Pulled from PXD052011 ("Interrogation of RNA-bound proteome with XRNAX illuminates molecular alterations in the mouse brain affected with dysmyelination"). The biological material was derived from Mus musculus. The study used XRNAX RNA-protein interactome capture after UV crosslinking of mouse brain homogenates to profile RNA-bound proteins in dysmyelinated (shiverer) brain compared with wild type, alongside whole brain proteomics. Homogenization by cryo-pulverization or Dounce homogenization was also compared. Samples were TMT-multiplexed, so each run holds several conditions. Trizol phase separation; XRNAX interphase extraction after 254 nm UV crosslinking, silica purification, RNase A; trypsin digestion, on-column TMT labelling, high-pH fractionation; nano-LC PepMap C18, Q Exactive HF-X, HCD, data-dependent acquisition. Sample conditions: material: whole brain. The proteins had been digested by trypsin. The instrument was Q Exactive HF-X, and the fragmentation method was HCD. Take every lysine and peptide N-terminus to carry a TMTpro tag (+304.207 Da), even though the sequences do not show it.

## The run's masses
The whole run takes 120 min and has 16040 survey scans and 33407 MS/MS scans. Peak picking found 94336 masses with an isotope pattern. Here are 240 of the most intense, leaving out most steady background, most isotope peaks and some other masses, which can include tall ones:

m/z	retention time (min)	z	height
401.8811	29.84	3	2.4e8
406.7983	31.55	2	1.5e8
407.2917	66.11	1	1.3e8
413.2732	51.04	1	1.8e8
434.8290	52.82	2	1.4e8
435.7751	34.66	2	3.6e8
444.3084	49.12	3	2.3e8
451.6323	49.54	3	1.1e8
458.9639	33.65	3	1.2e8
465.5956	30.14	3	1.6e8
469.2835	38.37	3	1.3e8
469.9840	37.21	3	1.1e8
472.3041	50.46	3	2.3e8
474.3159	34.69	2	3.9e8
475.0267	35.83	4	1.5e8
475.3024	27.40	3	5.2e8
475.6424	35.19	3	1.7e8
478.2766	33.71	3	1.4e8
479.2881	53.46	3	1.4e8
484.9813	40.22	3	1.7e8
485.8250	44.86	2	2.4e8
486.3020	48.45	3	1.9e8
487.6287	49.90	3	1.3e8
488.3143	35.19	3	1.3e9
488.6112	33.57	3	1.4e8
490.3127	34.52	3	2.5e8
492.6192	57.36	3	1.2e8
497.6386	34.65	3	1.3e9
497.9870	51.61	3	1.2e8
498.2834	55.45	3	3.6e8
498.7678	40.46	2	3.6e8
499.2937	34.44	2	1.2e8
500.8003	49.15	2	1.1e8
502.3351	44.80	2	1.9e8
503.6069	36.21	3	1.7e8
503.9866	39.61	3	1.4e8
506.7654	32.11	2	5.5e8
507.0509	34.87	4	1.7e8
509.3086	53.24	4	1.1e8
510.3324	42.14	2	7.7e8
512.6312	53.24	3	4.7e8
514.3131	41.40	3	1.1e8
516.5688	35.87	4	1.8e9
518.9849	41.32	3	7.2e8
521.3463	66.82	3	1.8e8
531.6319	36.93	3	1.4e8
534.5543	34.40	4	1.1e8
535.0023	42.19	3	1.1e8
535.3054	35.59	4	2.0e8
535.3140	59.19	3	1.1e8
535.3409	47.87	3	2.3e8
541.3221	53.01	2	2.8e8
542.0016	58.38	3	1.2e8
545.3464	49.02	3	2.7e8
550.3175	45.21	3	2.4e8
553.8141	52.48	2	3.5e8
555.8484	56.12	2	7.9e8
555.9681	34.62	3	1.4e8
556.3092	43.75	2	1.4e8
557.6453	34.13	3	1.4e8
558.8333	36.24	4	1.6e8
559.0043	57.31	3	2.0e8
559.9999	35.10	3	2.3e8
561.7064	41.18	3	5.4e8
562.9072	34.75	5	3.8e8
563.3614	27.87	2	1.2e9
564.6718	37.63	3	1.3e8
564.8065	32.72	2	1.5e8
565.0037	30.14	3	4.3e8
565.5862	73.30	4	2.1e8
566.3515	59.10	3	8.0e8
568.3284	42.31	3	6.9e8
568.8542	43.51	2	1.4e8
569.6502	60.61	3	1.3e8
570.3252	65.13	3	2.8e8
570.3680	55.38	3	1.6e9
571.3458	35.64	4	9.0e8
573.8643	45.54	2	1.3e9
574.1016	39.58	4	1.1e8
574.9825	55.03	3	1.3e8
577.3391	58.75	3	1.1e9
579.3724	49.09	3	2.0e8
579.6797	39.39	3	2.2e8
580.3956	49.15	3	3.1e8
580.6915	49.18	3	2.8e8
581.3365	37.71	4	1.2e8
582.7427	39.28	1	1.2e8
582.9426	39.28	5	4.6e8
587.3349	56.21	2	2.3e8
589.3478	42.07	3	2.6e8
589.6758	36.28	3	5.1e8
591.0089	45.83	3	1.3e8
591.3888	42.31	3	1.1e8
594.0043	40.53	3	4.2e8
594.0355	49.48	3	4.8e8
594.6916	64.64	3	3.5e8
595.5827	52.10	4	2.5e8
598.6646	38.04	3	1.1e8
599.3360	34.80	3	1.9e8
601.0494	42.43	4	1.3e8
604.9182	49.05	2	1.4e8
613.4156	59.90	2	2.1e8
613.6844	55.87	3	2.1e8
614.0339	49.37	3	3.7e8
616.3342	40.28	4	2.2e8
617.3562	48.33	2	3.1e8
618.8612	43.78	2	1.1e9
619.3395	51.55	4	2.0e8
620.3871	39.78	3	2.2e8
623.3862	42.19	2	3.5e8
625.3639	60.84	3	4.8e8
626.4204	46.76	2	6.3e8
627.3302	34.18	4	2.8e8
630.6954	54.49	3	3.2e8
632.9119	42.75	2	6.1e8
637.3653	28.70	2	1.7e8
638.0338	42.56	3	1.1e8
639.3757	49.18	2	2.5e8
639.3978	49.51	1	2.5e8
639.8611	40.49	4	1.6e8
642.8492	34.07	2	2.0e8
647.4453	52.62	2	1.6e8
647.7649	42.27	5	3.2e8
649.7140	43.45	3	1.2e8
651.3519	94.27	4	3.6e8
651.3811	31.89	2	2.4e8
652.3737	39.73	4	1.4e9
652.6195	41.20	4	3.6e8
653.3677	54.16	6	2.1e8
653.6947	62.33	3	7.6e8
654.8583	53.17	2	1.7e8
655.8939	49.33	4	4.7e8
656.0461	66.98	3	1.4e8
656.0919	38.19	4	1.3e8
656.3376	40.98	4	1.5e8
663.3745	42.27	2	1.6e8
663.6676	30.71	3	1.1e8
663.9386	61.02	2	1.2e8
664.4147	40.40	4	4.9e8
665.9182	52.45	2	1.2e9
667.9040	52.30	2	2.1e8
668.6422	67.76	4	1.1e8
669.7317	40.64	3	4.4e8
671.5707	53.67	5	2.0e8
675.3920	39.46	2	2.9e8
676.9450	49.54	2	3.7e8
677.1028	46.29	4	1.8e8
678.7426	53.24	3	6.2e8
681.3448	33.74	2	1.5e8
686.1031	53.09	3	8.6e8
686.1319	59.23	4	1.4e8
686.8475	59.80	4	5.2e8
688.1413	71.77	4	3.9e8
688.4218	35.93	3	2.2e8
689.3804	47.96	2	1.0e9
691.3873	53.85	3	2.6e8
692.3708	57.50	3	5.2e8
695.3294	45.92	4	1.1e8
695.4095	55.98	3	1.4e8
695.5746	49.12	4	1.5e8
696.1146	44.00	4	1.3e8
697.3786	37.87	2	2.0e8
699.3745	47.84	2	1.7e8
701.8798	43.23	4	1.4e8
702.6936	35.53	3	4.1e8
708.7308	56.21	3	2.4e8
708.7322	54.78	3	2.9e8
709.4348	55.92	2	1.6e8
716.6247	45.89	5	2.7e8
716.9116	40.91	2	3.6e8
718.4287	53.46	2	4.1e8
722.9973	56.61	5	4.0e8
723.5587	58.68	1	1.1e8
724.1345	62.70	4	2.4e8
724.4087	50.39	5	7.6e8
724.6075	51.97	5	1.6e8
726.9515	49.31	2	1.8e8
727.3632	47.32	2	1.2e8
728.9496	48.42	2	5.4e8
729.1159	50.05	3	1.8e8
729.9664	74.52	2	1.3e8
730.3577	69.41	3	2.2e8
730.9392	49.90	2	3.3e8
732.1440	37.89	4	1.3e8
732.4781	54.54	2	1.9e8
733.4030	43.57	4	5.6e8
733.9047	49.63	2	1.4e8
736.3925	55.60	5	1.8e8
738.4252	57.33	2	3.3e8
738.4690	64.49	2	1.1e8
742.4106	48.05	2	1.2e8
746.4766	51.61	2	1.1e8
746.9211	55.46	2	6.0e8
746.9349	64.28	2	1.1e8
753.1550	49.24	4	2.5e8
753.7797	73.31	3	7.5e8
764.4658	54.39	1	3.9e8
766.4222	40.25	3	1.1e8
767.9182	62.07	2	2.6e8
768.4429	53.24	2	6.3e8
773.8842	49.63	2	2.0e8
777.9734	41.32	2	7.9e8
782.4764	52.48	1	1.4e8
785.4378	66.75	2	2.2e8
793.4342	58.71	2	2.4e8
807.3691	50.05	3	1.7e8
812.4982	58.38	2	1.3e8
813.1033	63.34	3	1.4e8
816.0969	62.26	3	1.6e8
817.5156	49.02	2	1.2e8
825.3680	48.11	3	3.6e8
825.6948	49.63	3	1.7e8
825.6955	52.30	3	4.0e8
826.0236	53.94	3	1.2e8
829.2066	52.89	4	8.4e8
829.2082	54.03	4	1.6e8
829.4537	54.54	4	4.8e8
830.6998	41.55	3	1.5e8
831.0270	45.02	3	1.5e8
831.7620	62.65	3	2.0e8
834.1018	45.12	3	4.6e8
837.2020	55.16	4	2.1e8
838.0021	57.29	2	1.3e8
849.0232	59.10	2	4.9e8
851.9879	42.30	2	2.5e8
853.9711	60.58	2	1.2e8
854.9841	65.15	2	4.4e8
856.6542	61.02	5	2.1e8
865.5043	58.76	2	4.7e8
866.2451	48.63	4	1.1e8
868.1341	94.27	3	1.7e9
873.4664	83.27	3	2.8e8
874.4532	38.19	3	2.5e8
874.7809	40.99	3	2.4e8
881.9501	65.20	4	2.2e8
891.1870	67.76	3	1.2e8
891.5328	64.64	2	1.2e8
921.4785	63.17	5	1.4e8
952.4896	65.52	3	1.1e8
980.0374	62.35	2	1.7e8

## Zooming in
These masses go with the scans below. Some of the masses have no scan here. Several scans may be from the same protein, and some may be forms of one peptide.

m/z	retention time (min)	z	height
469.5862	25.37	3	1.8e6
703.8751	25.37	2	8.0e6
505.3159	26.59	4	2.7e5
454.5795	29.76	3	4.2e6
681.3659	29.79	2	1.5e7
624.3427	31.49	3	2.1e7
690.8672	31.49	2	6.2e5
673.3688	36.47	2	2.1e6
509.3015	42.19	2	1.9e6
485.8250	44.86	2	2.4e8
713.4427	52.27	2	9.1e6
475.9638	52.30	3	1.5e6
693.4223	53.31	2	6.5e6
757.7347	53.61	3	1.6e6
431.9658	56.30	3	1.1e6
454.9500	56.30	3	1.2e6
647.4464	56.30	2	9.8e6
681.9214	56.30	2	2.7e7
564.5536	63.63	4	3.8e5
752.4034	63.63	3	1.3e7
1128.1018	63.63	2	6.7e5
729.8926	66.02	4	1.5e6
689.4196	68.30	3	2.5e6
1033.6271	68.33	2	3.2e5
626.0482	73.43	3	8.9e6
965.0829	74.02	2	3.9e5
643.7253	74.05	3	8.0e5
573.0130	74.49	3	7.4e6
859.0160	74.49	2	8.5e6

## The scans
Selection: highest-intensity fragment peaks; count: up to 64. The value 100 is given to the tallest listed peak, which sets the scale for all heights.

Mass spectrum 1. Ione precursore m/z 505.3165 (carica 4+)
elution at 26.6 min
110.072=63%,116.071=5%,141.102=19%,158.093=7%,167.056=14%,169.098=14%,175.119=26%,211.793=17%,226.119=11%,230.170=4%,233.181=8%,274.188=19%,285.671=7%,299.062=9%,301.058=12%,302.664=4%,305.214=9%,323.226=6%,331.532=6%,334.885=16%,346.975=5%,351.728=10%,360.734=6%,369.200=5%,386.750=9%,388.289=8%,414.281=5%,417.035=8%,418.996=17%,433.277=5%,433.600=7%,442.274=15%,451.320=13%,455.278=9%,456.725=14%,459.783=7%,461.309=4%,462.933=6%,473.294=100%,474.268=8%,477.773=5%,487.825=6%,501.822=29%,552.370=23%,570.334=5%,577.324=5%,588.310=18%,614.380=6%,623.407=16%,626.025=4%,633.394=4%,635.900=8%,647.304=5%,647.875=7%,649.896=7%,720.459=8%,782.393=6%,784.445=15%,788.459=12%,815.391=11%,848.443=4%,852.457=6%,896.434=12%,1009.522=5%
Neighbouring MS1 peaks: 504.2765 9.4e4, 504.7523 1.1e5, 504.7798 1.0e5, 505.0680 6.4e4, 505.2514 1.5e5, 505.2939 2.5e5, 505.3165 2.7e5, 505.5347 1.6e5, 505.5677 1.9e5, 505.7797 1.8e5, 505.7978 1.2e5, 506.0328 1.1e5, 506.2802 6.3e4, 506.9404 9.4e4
Matched peaks:
  451.320 y1
  552.370 y2
  623.407 y3
  720.459 y4
  360.734 y4²⁺
  442.274 b1
  570.334 b2
  285.671 b2²⁺
  501.822 b3²⁺
  334.885 b3³⁺
  614.380 b6²⁺
  649.896 b7²⁺
  433.600 b7³⁺
  351.728 y4-H2O²⁺
  414.281 a1
  226.119 internal-PAG
  110.072 Imm-H
  305.214 whole tag
Possible sequences:
  HQKPAGAPATK (prob. 99%)
From: Signal recognition particle subunit SRP72 (Srp72, F8VQC1)

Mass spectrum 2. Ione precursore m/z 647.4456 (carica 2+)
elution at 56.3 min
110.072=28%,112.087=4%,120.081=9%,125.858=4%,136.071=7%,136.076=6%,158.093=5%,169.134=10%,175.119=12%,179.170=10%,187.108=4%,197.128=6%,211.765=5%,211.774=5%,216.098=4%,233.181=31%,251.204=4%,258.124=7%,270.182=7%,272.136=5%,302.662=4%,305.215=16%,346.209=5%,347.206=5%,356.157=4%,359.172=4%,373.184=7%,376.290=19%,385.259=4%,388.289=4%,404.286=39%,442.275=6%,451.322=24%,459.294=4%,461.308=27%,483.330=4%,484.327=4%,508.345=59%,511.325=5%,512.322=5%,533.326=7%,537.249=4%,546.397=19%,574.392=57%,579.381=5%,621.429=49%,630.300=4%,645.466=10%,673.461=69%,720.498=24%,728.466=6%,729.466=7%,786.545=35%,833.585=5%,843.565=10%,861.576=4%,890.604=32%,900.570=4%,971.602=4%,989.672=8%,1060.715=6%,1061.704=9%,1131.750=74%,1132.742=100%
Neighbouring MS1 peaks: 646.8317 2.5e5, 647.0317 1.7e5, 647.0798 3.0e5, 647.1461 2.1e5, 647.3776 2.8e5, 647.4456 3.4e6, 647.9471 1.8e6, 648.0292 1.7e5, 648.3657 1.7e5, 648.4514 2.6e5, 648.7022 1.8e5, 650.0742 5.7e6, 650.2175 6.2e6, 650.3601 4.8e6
Matched peaks:
  451.322 y1
  508.345 y2
  621.429 y3
  720.498 y4
  833.585 y5
  890.604 y6
  404.286 b1
  461.308 b2
  574.392 b3
  673.461 b4
  786.545 b5
  843.565 b6
  376.290 a1
  546.397 a3
  645.466 a4
  270.182 internal-GLV
  305.215 whole tag
Possible sequences:
  VGLVIGK (prob. 99%)
From: Far upstream element (FUSE) binding protein 3 (Fubp3, Q3TIX6)

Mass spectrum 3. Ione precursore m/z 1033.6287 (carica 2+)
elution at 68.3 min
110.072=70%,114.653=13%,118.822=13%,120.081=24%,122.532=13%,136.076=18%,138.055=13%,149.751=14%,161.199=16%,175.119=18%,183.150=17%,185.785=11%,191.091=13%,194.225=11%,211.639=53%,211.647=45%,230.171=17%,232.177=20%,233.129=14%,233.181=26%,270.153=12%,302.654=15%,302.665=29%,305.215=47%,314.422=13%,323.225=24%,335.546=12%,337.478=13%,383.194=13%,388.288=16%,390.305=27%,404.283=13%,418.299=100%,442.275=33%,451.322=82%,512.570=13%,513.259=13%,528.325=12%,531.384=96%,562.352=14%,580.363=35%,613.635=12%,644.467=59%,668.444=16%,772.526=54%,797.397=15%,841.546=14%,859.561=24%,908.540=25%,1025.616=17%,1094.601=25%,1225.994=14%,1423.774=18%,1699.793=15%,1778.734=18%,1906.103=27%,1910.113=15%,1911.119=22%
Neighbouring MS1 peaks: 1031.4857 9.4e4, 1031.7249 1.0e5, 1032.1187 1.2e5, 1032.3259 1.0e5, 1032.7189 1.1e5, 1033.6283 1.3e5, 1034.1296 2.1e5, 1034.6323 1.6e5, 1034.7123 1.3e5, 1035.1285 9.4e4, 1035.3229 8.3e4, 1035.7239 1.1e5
Matched peaks:
  451.322 y1
  580.363 y2
  908.540 y5
  1094.601 y7
  418.299 b1
  531.384 b2
  644.467 b3
  772.526 b4
  859.561 b5
  562.352 y2-H2O
  841.546 b5-H2O
  390.305 a1
  305.215 whole tag
Possible sequences:
  LLLQSIGETNIEK (prob. 99%)
From: Zinc finger CCHC domain-containing protein 10 (Zcchc10, Q9CX48)

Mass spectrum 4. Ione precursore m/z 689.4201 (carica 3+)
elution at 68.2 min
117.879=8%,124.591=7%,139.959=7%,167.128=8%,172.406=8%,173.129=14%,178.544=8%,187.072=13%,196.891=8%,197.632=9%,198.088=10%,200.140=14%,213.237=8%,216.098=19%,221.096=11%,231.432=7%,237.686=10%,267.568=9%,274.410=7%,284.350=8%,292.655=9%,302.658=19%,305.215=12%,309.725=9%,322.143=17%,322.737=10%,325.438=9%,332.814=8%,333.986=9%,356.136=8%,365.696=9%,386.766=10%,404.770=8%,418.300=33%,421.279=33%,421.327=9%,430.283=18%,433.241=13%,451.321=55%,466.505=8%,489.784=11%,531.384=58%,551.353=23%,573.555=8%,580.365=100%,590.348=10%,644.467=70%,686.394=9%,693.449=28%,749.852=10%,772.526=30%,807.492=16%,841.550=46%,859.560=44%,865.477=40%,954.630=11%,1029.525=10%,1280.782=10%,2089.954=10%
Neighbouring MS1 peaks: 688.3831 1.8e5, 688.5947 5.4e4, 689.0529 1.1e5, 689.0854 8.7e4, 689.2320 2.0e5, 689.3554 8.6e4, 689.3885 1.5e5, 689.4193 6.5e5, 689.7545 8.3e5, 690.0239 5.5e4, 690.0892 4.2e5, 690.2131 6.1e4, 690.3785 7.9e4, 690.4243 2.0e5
Same neutral mass as scan 3, at another charge and at about the same time. Shared peaks include scan 3's b1, b2, b3, b4, b5, y1 and y2.
Matched peaks:
  451.321 y1
  580.365 y2
  693.449 y3
  807.492 y4
  418.300 b1
  531.384 b2
  644.467 b3
  772.526 b4
  859.560 b5
  841.550 b5-H2O
  954.630 b6-H2O
  187.072 internal-GE
  198.088 internal-QS-H2O
  216.098 internal-QS
  305.215 whole tag
Possible sequences:
  LLLQSIGETNIEK (prob. 99%)
From: Zinc finger CCHC domain-containing protein 10 (Zcchc10, Q9CX48)

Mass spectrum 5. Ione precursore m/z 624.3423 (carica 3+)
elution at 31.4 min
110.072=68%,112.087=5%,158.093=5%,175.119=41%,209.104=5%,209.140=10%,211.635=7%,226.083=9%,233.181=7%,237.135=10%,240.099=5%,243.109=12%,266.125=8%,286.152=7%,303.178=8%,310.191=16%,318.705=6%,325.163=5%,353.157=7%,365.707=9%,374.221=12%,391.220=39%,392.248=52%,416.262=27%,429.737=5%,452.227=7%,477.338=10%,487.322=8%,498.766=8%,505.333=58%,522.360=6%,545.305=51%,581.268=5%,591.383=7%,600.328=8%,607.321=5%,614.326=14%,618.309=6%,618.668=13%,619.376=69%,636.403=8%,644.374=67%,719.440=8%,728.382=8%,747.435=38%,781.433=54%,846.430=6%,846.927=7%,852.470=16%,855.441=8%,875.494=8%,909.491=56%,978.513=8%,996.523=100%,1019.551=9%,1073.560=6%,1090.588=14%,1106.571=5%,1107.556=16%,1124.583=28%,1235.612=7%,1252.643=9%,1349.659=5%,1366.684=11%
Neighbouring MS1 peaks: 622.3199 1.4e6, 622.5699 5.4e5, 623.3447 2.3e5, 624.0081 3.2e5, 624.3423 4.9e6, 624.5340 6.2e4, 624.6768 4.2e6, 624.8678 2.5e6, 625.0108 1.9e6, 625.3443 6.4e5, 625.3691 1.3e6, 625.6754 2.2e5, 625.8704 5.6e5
Matched peaks:
  175.119 y1
  303.178 y2
  416.262 y3
  545.305 y4
  644.374 y5
  781.433 y6
  391.220 y6²⁺
  852.470 y7
  909.491 y8
  996.523 y9
  498.766 y9²⁺
  1124.583 y10
  1252.643 y11
  1366.684 y12
  392.248 b1
  505.333 b2
  619.376 b3
  747.435 b4
  875.494 b5
  1019.551 b7
  1090.588 b8
  614.326 b9²⁺
  728.382 b11²⁺
  158.093 y1-NH3
  286.152 y2-NH3
  978.513 y9-H2O
  1106.571 y10-H2O
  1107.556 y10-NH3
  1235.612 y11-NH3
  618.309 y11-NH3²⁺
  1349.659 y12-NH3
  487.322 b2-H2O
  1073.560 b8-NH3
  477.338 a2
  591.383 a3
  719.440 a4
  618.668 parent-NH3³⁺
  209.104 internal-AH
  209.140 internal-HV-CO
  237.135 internal-HV
  243.109 internal-NQ
  266.125 internal-GAH
  353.157 internal-SGAH
  110.072 Imm-H
  112.087 Imm-R-NH3
Possible sequences:
  SINQQSGAHVELQR (prob. 99%)
From: Far upstream element (FUSE) binding protein 3 (Fubp3, Q3TIX6)

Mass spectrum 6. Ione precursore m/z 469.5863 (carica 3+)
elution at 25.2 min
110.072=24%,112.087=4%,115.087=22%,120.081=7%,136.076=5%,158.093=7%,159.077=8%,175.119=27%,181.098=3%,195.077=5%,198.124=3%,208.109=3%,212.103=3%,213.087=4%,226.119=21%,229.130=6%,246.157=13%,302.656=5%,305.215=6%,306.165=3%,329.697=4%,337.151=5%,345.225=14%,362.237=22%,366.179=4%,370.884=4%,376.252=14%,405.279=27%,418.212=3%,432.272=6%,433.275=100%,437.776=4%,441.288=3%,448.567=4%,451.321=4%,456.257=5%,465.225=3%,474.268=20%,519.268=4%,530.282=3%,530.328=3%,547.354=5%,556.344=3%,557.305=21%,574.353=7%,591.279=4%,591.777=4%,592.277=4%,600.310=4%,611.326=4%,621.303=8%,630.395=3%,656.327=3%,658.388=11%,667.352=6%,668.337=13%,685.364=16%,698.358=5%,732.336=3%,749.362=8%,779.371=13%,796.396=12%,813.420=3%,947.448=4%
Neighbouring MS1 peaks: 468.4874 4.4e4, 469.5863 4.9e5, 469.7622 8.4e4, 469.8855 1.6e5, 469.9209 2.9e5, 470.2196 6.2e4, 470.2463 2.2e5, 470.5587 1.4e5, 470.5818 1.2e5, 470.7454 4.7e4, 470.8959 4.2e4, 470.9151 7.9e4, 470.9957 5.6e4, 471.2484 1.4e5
Matched peaks:
  175.119 y1
  246.157 y2
  345.225 y3
  474.268 y4
  621.303 y5
  749.362 y6
  362.237 b1
  433.275 b2
  530.328 b3
  658.388 b4
  158.093 y1-NH3
  229.130 y2-NH3
  456.257 y4-H2O
  557.305 y5-CH4SO
  685.364 y6-CH4SO
  732.336 y6-NH3
  366.179 y6-H2O²⁺
  813.420 y7-CH4SO
  405.279 a2
  630.395 a4
  198.124 internal-PQ-CO
  226.119 internal-PQ
  112.087 Imm-R-NH3
  305.215 whole tag
Possible sequences:
  GAPQQM(+15.99)EVAR (prob. 99%)
From: Far upstream element (FUSE) binding protein 3 (Fubp3, Q3TIX6)

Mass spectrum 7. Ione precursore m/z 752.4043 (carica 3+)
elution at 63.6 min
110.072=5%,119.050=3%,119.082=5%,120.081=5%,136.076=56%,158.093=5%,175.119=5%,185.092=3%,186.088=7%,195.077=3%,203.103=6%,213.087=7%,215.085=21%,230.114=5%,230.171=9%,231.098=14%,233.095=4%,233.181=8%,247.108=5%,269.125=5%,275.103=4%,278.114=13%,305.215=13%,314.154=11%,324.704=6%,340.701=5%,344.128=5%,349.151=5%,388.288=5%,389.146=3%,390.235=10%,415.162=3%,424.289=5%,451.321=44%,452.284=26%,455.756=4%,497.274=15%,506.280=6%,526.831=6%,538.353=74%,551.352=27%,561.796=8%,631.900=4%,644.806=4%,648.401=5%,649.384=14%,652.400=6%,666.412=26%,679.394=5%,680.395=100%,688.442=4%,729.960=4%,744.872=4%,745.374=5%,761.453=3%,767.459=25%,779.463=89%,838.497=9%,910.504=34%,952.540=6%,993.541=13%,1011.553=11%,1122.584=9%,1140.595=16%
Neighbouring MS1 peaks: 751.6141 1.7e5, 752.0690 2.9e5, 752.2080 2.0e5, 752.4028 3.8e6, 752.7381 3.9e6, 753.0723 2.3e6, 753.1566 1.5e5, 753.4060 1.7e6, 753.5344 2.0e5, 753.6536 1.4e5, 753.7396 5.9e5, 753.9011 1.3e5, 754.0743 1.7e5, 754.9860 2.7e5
Matched peaks:
  451.321 y1
  538.353 y2
  666.412 y3
  767.459 y4
  838.497 y5
  952.540 y6
  452.284 b1
  551.352 b2
  680.395 b3
  779.463 b4
  910.504 b5
  1011.553 b6
  1140.595 b7
  648.401 y3-H2O
  649.384 y3-NH3
  324.704 y3-H2O²⁺
  761.453 b4-H2O
  993.541 b6-H2O
  1122.584 b7-H2O
  424.289 a1
  652.400 a3
  158.093 internal-NA-CO
  186.088 internal-NA
  203.103 internal-TE-CO
  213.087 internal-TE-H2O
  215.085 internal-MT-H2O
  230.114 internal-TQ
  231.098 internal-TE
  233.095 internal-MT
  278.114 internal-YN
  349.151 internal-YNA
  120.081 Imm-F
  136.076 Imm-Y
  305.215 whole tag
Possible sequences:
  FVEVMTEYNATQSK (prob. 99%)
From: Syntaxin-1B (Stx1b, P61264)

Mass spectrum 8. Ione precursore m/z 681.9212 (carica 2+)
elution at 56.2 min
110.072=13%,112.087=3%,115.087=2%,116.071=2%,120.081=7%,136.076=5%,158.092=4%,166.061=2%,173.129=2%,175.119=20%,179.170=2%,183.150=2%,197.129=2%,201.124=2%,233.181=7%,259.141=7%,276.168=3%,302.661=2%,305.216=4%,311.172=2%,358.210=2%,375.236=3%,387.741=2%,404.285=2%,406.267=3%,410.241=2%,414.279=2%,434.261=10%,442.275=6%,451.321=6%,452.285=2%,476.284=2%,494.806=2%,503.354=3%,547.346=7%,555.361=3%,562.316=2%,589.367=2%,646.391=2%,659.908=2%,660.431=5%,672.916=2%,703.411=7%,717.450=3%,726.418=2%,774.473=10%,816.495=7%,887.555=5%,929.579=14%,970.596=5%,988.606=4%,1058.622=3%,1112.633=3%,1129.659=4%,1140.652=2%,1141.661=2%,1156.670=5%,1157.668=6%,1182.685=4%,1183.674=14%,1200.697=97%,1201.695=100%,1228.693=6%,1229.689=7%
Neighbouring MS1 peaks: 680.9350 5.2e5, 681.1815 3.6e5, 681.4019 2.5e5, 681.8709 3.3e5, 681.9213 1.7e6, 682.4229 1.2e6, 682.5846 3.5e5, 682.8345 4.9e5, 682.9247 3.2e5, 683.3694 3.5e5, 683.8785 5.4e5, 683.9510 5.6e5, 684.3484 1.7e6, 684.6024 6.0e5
Matched peaks:
  175.119 y1
  276.168 y2
  375.236 y3
  476.284 y4
  589.367 y5
  646.391 y6
  703.411 y7
  816.495 y8
  929.579 y9
  434.261 b1
  547.346 b2
  660.431 b3
  717.450 b4
  774.473 b5
  887.555 b6
  988.606 b7
  158.092 y1-NH3
  259.141 y2-NH3
  358.210 y3-NH3
  970.596 b7-H2O
  406.267 a1
  672.916 parent-H2O²⁺
  112.087 Imm-R-NH3
  305.216 whole tag
Possible sequences:
  EILGGLTVTR (prob. 99%)
From: Far upstream element (FUSE) binding protein 3 (Fubp3, Q3TIX6)

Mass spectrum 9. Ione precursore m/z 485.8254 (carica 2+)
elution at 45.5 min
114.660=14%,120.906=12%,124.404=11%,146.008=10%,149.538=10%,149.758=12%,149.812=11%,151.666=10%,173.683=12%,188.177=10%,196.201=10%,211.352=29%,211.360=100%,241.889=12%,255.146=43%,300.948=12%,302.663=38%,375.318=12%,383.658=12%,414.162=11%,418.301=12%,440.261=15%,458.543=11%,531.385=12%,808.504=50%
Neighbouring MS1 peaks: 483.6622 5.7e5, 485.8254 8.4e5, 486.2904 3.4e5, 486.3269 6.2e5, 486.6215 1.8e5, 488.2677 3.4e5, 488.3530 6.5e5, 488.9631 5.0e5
Matched peaks: -
Possible sequences: not identified

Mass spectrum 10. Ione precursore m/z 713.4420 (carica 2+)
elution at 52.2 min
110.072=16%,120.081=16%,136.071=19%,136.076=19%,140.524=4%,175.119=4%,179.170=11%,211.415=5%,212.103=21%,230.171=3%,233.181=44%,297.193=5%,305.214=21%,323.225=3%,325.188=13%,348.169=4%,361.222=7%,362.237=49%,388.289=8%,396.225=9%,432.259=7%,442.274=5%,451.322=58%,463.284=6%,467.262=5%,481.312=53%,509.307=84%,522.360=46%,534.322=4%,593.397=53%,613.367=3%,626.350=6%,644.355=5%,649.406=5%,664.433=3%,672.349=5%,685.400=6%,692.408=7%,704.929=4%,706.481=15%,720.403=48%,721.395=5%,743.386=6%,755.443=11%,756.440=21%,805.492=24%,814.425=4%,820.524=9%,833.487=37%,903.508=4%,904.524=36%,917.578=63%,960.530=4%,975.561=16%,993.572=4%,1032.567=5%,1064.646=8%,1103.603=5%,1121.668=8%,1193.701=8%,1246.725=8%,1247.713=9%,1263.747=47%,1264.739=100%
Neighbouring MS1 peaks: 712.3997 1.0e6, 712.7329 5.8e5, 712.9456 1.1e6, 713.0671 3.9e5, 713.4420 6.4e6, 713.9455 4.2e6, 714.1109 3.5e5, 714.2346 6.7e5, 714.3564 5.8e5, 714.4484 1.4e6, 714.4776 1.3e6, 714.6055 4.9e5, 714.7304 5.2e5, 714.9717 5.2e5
Matched peaks:
  451.322 y1
  522.360 y2
  593.397 y3
  706.481 y4
  820.524 y5
  917.578 y6
  1064.646 y7
  362.237 b1
  509.307 b2
  720.403 b4
  833.487 b5
  904.524 b6
  975.561 b7
  481.312 a2
  692.408 a4
  805.492 a5
  704.929 parent-NH3²⁺
  212.103 internal-PN
  325.188 internal-PNI
  396.225 internal-PNIA
  467.262 internal-PNIAA
  120.081 Imm-F
  305.214 whole tag
Possible sequences:
  GFPNIAAK (prob. 99%)
From: Far upstream element (FUSE) binding protein 3 (Fubp3, Q3TIX6)

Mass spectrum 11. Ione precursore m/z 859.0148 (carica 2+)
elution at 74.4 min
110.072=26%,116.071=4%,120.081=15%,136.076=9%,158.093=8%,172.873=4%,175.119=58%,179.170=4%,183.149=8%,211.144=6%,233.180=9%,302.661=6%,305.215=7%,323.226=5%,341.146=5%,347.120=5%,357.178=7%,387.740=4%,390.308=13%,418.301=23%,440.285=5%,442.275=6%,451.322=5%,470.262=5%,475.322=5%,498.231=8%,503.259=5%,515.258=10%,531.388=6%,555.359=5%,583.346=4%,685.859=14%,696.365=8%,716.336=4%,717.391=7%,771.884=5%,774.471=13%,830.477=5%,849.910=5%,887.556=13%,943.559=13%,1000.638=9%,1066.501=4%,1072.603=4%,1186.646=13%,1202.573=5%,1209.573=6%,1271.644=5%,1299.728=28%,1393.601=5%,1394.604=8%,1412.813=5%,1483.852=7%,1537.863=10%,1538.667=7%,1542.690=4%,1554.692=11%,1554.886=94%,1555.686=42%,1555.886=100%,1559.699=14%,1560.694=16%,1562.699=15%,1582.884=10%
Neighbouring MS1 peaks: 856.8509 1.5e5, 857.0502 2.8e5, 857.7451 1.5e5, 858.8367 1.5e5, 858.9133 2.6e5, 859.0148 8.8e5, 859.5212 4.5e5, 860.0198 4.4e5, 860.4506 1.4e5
Matched peaks:
  175.119 y1
  503.259 y4
  717.391 y6
  830.477 y7
  943.559 y8
  1072.603 y9
  1186.646 y10
  1299.728 y11
  418.301 b1
  531.388 b2
  774.471 b4
  887.556 b5
  1000.638 b6
  158.093 y1-NH3
  390.308 a1
  357.178 internal-INE
  470.262 internal-INEL
  305.215 whole tag
Possible sequences:
  IINELILTAQER (prob. 99%)
From: Far upstream element (FUSE) binding protein 3 (Fubp3, Q3TIX6)

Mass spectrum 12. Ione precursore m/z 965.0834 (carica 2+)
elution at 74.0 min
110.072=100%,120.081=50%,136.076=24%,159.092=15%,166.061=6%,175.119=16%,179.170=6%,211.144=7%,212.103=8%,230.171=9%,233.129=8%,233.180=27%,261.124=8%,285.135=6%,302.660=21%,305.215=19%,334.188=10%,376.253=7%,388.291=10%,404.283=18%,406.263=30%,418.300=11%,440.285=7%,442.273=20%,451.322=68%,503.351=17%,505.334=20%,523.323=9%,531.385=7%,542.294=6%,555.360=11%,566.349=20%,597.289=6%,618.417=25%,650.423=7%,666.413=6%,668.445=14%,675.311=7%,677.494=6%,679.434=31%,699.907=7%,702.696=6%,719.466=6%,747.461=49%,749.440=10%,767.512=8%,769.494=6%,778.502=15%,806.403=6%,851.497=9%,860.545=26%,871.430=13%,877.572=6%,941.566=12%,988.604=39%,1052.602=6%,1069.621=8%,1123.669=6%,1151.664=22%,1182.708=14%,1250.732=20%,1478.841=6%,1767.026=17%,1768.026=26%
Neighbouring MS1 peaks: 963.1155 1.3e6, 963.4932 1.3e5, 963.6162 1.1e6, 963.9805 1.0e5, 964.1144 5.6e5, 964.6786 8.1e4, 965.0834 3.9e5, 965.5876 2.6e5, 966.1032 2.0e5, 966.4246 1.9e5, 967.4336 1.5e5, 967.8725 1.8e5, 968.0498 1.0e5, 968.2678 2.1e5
Matched peaks:
  451.322 y1
  566.349 y2
  679.434 y3
  778.502 y4
  941.566 y5
  1069.621 y6
  1182.708 y7
  406.263 b1
  505.334 b2
  618.417 b3
  747.461 b4
  860.545 b5
  988.604 b6
  1151.664 b7
  1250.732 b8
  1478.841 b10
  1052.602 y6-NH3
  719.466 a4
  1123.669 a7
  136.076 Imm-Y
  305.215 whole tag
Possible sequences:
  TVLELQYVLDK (prob. 99%)
From: Caprin-1 (Caprin1, Q60865)

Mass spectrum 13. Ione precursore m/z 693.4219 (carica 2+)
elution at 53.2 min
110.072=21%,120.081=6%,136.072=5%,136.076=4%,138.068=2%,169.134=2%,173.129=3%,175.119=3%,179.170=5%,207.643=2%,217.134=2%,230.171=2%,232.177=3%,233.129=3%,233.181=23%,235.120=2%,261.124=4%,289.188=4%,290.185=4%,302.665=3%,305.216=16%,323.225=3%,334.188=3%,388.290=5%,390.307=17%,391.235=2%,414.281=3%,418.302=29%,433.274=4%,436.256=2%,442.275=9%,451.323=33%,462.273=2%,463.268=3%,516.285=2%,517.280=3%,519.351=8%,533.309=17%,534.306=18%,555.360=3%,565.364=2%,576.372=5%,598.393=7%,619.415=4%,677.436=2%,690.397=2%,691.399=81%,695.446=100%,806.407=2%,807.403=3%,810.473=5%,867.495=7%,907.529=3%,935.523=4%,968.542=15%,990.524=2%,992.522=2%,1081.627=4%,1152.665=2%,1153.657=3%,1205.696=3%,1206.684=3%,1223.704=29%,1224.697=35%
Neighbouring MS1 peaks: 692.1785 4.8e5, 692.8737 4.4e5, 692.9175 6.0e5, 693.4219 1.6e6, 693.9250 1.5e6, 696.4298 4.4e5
Matched peaks:
  451.323 y1
  598.393 y2
  695.446 y3
  810.473 y4
  867.495 y5
  968.542 y6
  418.302 b1
  519.351 b2
  576.372 b3
  691.399 b4
  935.523 b6
  677.436 y3-H2O
  390.307 a1
  907.529 a6
  120.081 Imm-F
  305.216 whole tag
Possible sequences:
  ITGDPFK (prob. 99%)
From: Far upstream element (FUSE) binding protein 3 (Fubp3, Q3TIX6)

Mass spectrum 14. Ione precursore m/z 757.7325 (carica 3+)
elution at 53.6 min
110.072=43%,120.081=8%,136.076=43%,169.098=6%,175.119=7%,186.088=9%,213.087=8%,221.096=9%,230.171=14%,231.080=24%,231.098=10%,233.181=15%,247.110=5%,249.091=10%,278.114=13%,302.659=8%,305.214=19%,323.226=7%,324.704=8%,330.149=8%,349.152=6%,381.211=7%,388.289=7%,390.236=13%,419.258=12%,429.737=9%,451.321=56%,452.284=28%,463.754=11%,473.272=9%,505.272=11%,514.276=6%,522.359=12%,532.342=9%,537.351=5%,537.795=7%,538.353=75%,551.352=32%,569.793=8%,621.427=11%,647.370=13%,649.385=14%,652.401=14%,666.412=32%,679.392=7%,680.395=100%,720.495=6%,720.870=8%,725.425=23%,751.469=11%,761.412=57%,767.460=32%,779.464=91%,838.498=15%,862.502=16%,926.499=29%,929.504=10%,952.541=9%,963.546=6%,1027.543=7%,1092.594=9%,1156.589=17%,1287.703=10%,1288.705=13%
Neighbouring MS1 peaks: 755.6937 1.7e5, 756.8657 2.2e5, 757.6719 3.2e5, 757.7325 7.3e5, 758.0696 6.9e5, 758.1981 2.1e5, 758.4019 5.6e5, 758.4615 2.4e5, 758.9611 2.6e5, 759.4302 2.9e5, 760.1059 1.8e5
Against scan 7, the neutral mass is about 15.98 Da heavier. Recurring here: scan 7's b3, b4, y1, y2, y3, y4, y5 and y6. Shifted by that mass: scan 7's b5 to 926.499, b6 to 1027.543, b7 to 1156.589.
Matched peaks:
  451.321 y1
  538.353 y2
  666.412 y3
  767.460 y4
  838.498 y5
  952.541 y6
  452.284 b1
  551.352 b2
  680.395 b3
  779.464 b4
  926.499 b5
  1027.543 b6
  1156.589 b7
  649.385 y3-NH3
  324.704 y3-H2O²⁺
  862.502 b5-CH4SO
  963.546 b6-CH4SO
  1092.594 b7-CH4SO
  652.401 a3
  751.469 a4
  186.088 internal-NA
  213.087 internal-TE-H2O
  221.096 internal-M(+15.99)T-CO
  231.080 internal-M(+15.99)T-H2O
  231.098 internal-TE
  247.110 internal-VM(+15.99)
  249.091 internal-M(+15.99)T
  278.114 internal-YN
  349.152 internal-YNA
  120.081 Imm-F
  136.076 Imm-Y
  305.214 whole tag
Possible sequences:
  FVEVM(+15.99)TEYNATQSK (prob. 99%)
From: Syntaxin-1B (Stx1b, P61264)

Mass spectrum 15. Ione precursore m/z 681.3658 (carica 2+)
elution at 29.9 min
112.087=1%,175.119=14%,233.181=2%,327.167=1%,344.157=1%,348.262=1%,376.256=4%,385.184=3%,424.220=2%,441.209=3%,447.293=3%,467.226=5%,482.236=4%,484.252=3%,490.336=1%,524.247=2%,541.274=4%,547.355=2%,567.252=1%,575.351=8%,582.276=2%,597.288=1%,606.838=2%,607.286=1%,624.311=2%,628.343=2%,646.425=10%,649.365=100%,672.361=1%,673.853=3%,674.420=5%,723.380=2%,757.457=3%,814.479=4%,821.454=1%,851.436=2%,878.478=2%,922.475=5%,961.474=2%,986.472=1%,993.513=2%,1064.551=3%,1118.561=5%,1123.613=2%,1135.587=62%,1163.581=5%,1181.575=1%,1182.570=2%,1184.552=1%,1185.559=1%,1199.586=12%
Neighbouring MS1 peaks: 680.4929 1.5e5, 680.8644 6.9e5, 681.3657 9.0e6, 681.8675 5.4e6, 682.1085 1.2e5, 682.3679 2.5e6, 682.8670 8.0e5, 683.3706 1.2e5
Matched peaks:
  175.119 y1
  484.252 y4
  541.274 y5
  986.472 y9
  376.256 b1
  447.293 b2
  575.351 b3
  674.420 b4
  821.454 b5
  878.478 b6
  467.226 y4-NH3
  524.247 y5-NH3
  624.311 y6-CH4SO
  723.380 y7-CH4SO
  385.184 y7-H2O²⁺
  851.436 y8-CH4SO
  922.475 y9-CH4SO
  757.457 b5-CH4SO
  814.479 b6-CH4SO
  1123.613 b9-CH4SO
  348.262 a1
  547.355 a3
  646.425 a4
  649.365 parent-CH4SO²⁺
  672.361 parent-H2O²⁺
  112.087 Imm-R-NH3
Possible sequences:
  AAQVM(+15.99)GPPDR (prob. 99%)
From: Far upstream element (FUSE) binding protein 3 (Fubp3, Q3TIX6)

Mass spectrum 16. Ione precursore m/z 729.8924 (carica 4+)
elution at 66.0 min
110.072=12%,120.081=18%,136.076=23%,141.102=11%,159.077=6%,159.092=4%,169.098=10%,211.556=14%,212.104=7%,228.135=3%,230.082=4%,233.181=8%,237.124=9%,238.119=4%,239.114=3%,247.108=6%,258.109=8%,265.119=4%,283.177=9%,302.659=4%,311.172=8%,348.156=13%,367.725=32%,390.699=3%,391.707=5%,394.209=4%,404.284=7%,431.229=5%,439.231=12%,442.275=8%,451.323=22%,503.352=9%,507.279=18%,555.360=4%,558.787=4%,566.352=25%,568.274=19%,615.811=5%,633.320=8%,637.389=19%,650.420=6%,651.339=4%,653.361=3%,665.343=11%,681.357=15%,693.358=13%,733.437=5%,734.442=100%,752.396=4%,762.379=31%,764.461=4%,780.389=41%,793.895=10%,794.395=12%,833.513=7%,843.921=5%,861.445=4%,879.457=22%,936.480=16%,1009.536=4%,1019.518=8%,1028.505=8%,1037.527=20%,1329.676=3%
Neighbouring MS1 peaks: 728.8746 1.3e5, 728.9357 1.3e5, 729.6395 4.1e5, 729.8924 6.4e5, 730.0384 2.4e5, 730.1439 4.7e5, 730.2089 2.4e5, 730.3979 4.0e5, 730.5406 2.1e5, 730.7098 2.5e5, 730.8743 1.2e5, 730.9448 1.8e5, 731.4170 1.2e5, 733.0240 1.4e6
Matched peaks:
  451.323 y1
  566.352 y2
  637.389 y3
  734.442 y4
  367.725 y4²⁺
  833.513 y5
  507.279 b2
  693.358 b3
  780.389 b4
  879.457 b5
  936.480 b6
  1037.527 b7
  762.379 b4-H2O
  861.445 b5-H2O
  1019.518 b7-H2O
  1329.676 b11-H2O
  752.396 a4
  1009.536 a7
  141.102 internal-PA-CO
  159.077 internal-GT
  169.098 internal-PA
  212.104 internal-PGG
  228.135 internal-VQ
  237.124 internal-TY-CO
  247.108 internal-TY-H2O
  258.109 internal-QE
  265.119 internal-TY
  311.172 internal-PGGV
  439.231 internal-PGGVQ
  568.274 internal-PGGVQE
  136.076 Imm-Y
  159.092 Imm-W
Possible sequences:
  SDWSVGTPGGVQEITYTVPADK isolated at M+1 (prob. 98%)
From: Far upstream element (FUSE) binding protein 3 (Fubp3, Q3TIX6)

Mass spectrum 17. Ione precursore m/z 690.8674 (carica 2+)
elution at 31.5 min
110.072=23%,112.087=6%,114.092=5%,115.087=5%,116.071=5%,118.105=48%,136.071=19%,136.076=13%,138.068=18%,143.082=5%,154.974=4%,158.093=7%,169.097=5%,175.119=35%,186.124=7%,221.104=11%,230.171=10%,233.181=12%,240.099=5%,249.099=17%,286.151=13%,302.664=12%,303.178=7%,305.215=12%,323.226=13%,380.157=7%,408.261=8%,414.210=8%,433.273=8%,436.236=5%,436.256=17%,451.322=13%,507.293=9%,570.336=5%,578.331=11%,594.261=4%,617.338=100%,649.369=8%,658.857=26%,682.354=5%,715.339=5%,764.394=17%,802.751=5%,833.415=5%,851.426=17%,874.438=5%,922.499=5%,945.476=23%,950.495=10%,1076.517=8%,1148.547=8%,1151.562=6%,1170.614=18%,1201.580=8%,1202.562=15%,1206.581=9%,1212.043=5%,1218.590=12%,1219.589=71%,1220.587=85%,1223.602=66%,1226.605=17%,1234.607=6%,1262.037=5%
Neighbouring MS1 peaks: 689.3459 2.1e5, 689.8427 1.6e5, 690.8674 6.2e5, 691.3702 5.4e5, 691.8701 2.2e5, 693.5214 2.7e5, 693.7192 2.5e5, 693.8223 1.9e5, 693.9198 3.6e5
Matched peaks:
  175.119 y1
  303.178 y2
  617.338 y5
  874.438 y8
  945.476 y9
  436.256 b1
  507.293 b2
  578.331 b3
  649.369 b4
  764.394 b5
  851.426 b6
  950.495 b7
  158.093 y1-NH3
  286.151 y2-NH3
  414.210 y3-NH3
  715.339 y6-NH3
  833.415 b6-H2O
  408.261 a1
  922.499 a7
  682.354 parent-NH3²⁺
  112.087 Imm-R-NH3
  305.215 whole tag
Possible sequences:
  MAAADSVQQR (prob. 99%)
From: Serine/arginine repetitive matrix protein 1 (Srrm1, Q52KI8)

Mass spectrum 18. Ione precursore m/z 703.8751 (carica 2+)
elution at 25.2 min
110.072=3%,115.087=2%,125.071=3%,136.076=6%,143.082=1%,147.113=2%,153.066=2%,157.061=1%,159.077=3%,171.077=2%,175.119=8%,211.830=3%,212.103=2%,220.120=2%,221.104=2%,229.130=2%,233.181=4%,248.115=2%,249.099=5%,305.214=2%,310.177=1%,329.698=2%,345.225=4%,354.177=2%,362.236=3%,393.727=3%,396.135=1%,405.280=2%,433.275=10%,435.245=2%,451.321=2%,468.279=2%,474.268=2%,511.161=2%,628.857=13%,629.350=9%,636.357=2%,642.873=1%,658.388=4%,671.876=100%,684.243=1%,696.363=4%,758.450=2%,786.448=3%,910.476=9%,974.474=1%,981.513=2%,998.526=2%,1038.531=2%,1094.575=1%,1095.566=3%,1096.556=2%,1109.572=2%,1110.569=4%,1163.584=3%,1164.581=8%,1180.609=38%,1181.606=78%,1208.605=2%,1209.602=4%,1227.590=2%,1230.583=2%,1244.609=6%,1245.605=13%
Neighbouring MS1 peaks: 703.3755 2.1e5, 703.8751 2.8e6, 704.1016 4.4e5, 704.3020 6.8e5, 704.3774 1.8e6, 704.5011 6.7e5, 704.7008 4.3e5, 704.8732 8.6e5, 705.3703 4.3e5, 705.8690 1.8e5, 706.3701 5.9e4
The same neutral mass as scan 6, in a different charge state and at about the same time. The peaks in common include scan 6's b1, b2, b4, y1, y3 and y4.
Matched peaks:
  175.119 y1
  345.225 y3
  474.268 y4
  974.474 y8
  362.236 b1
  433.275 b2
  658.388 b4
  786.448 b5
  229.130 y2-NH3
  910.476 y8-CH4SO
  981.513 y9-CH4SO
  998.526 b7-CH4SO
  405.280 a2
  758.450 a5
  671.876 parent-CH4SO²⁺
  305.214 whole tag
Possible sequences:
  GAPQQM(+15.99)EVAR (prob. 90%)
From: Far upstream element (FUSE) binding protein 3 (Fubp3, Q3TIX6)

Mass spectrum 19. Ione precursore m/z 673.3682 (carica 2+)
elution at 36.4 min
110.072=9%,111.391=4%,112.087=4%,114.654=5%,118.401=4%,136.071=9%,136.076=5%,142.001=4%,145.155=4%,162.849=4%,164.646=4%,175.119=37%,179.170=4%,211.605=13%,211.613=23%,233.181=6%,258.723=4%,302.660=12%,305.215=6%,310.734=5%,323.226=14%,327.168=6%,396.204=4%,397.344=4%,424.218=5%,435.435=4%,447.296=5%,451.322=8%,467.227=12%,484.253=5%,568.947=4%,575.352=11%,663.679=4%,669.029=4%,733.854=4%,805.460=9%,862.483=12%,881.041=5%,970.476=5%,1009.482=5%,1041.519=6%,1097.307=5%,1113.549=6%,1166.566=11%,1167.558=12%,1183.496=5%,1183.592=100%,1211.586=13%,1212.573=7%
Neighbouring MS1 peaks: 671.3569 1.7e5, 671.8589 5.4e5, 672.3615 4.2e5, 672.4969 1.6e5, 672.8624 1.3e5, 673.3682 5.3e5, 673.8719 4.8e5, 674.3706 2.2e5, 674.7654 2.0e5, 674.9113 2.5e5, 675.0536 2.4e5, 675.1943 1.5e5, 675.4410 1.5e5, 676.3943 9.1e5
Against scan 15, this peptide measures about 16.00 Da lighter. Shared peaks include that scan's b2, b3, y1 and y4. Shifted by that mass: that scan's b5 to 805.460, b6 to 862.483, y9 to 970.476.
Matched peaks:
  175.119 y1
  484.253 y4
  970.476 y9
  447.296 b2
  575.352 b3
  805.460 b5
  862.483 b6
  467.227 y4-NH3
  112.087 Imm-R-NH3
  305.215 whole tag
Possible sequences:
  AAQVMGPPDR (prob. 99%)
From: Far upstream element (FUSE) binding protein 3 (Fubp3, Q3TIX6)

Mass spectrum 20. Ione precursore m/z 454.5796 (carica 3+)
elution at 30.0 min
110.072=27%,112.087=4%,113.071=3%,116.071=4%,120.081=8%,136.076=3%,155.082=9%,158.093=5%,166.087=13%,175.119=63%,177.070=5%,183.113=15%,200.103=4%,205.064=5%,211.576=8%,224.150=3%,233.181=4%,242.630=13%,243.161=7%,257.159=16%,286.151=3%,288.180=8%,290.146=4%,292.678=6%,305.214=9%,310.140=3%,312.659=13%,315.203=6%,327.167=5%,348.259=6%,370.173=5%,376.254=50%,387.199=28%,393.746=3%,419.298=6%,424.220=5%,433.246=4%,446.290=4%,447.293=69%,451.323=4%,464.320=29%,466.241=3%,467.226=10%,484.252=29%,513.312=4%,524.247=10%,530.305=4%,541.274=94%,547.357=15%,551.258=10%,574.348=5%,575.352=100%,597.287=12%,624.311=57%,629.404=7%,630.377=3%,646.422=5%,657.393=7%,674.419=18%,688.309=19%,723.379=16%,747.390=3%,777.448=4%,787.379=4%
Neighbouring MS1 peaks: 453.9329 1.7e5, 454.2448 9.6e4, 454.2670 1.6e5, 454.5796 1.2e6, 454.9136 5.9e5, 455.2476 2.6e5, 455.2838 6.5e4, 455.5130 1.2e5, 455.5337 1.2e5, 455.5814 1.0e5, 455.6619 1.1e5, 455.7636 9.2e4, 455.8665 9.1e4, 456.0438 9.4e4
Same neutral mass as scan 15, at another charge and at about the same time. The peaks in common include that scan's b1, b2, b3, b4, y1, y4 and y5.
Matched peaks:
  175.119 y1
  290.146 y2
  387.199 y3
  484.252 y4
  242.630 y4²⁺
  541.274 y5
  688.309 y6
  787.379 y7
  376.254 b1
  447.293 b2
  575.352 b3
  674.419 b4
  158.093 y1-NH3
  370.173 y3-NH3
  466.241 y4-H2O
  467.226 y4-NH3
  524.247 y5-NH3
  624.311 y6-CH4SO
  723.379 y7-CH4SO
  657.393 b4-NH3
  348.259 a1
  419.298 a2
  547.357 a3
  646.422 a4
  433.246 parent-CH4SO³⁺
  155.082 internal-GP
  177.070 internal-M(+15.99)G-CO
  200.103 internal-AQ
  205.064 internal-M(+15.99)G
  310.140 internal-PPD
  112.087 Imm-R-NH3
  305.214 whole tag
Possible sequences:
  AAQVM(+15.99)GPPDR (prob. 99%)
From: Far upstream element (FUSE) binding protein 3 (Fubp3, Q3TIX6)

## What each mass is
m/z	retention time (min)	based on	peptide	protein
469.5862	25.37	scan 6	GAPQQM(+15.99)EVAR	Fubp3
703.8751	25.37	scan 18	GAPQQM(+15.99)EVAR	Fubp3
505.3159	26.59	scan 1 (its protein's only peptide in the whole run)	HQKPAGAPATK	Srp72 (rests on one peptide)
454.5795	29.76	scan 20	AAQVM(+15.99)GPPDR	Fubp3
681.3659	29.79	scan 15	AAQVM(+15.99)GPPDR	Fubp3
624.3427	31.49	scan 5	SINQQSGAHVELQR	Fubp3
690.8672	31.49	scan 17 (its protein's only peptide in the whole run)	MAAADSVQQR	Srrm1 (rests on one peptide)
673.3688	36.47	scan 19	AAQVMGPPDR	Fubp3
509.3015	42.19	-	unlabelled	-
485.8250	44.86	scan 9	unlabelled	-
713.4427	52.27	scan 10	GFPNIAAK	Fubp3
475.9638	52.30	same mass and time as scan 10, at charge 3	GFPNIAAK	Fubp3
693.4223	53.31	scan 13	ITGDPFK	Fubp3
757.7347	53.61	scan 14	FVEVM(+15.99)TEYNATQSK	Stx1b
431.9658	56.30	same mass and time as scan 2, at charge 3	VGLVIGK	Fubp3
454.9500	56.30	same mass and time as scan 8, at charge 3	EILGGLTVTR	Fubp3
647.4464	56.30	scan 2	VGLVIGK	Fubp3
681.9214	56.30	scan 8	EILGGLTVTR	Fubp3
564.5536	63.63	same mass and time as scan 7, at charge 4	FVEVMTEYNATQSK	Stx1b
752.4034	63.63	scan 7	FVEVMTEYNATQSK	Stx1b
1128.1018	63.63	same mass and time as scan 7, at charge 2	FVEVMTEYNATQSK	Stx1b
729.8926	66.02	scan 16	SDWSVGTPGGVQEITYTVPADK isolated at M+1	Fubp3
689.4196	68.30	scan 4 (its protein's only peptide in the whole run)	LLLQSIGETNIEK	Zcchc10 (rests on one peptide)
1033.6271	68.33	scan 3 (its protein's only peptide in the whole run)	LLLQSIGETNIEK	Zcchc10 (rests on one peptide)
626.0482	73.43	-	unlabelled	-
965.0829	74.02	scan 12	TVLELQYVLDK	Caprin1
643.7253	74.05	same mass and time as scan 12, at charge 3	TVLELQYVLDK	Caprin1
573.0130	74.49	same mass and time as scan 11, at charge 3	IINELILTAQER	Fubp3
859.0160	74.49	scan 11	IINELILTAQER	Fubp3

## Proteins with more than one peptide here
- Scans 2, 5, 6, 8, 10, 11, 13, 15, 16, 18, 19 and 20: 9 peptides of Far upstream element (FUSE) binding protein 3 (Fubp3, Q3TIX6). These scans cover residues 174-180, 214-220, 300-309, 316-337, 344-365, 379-392, 409-418 and 457-464 of its 575 residues.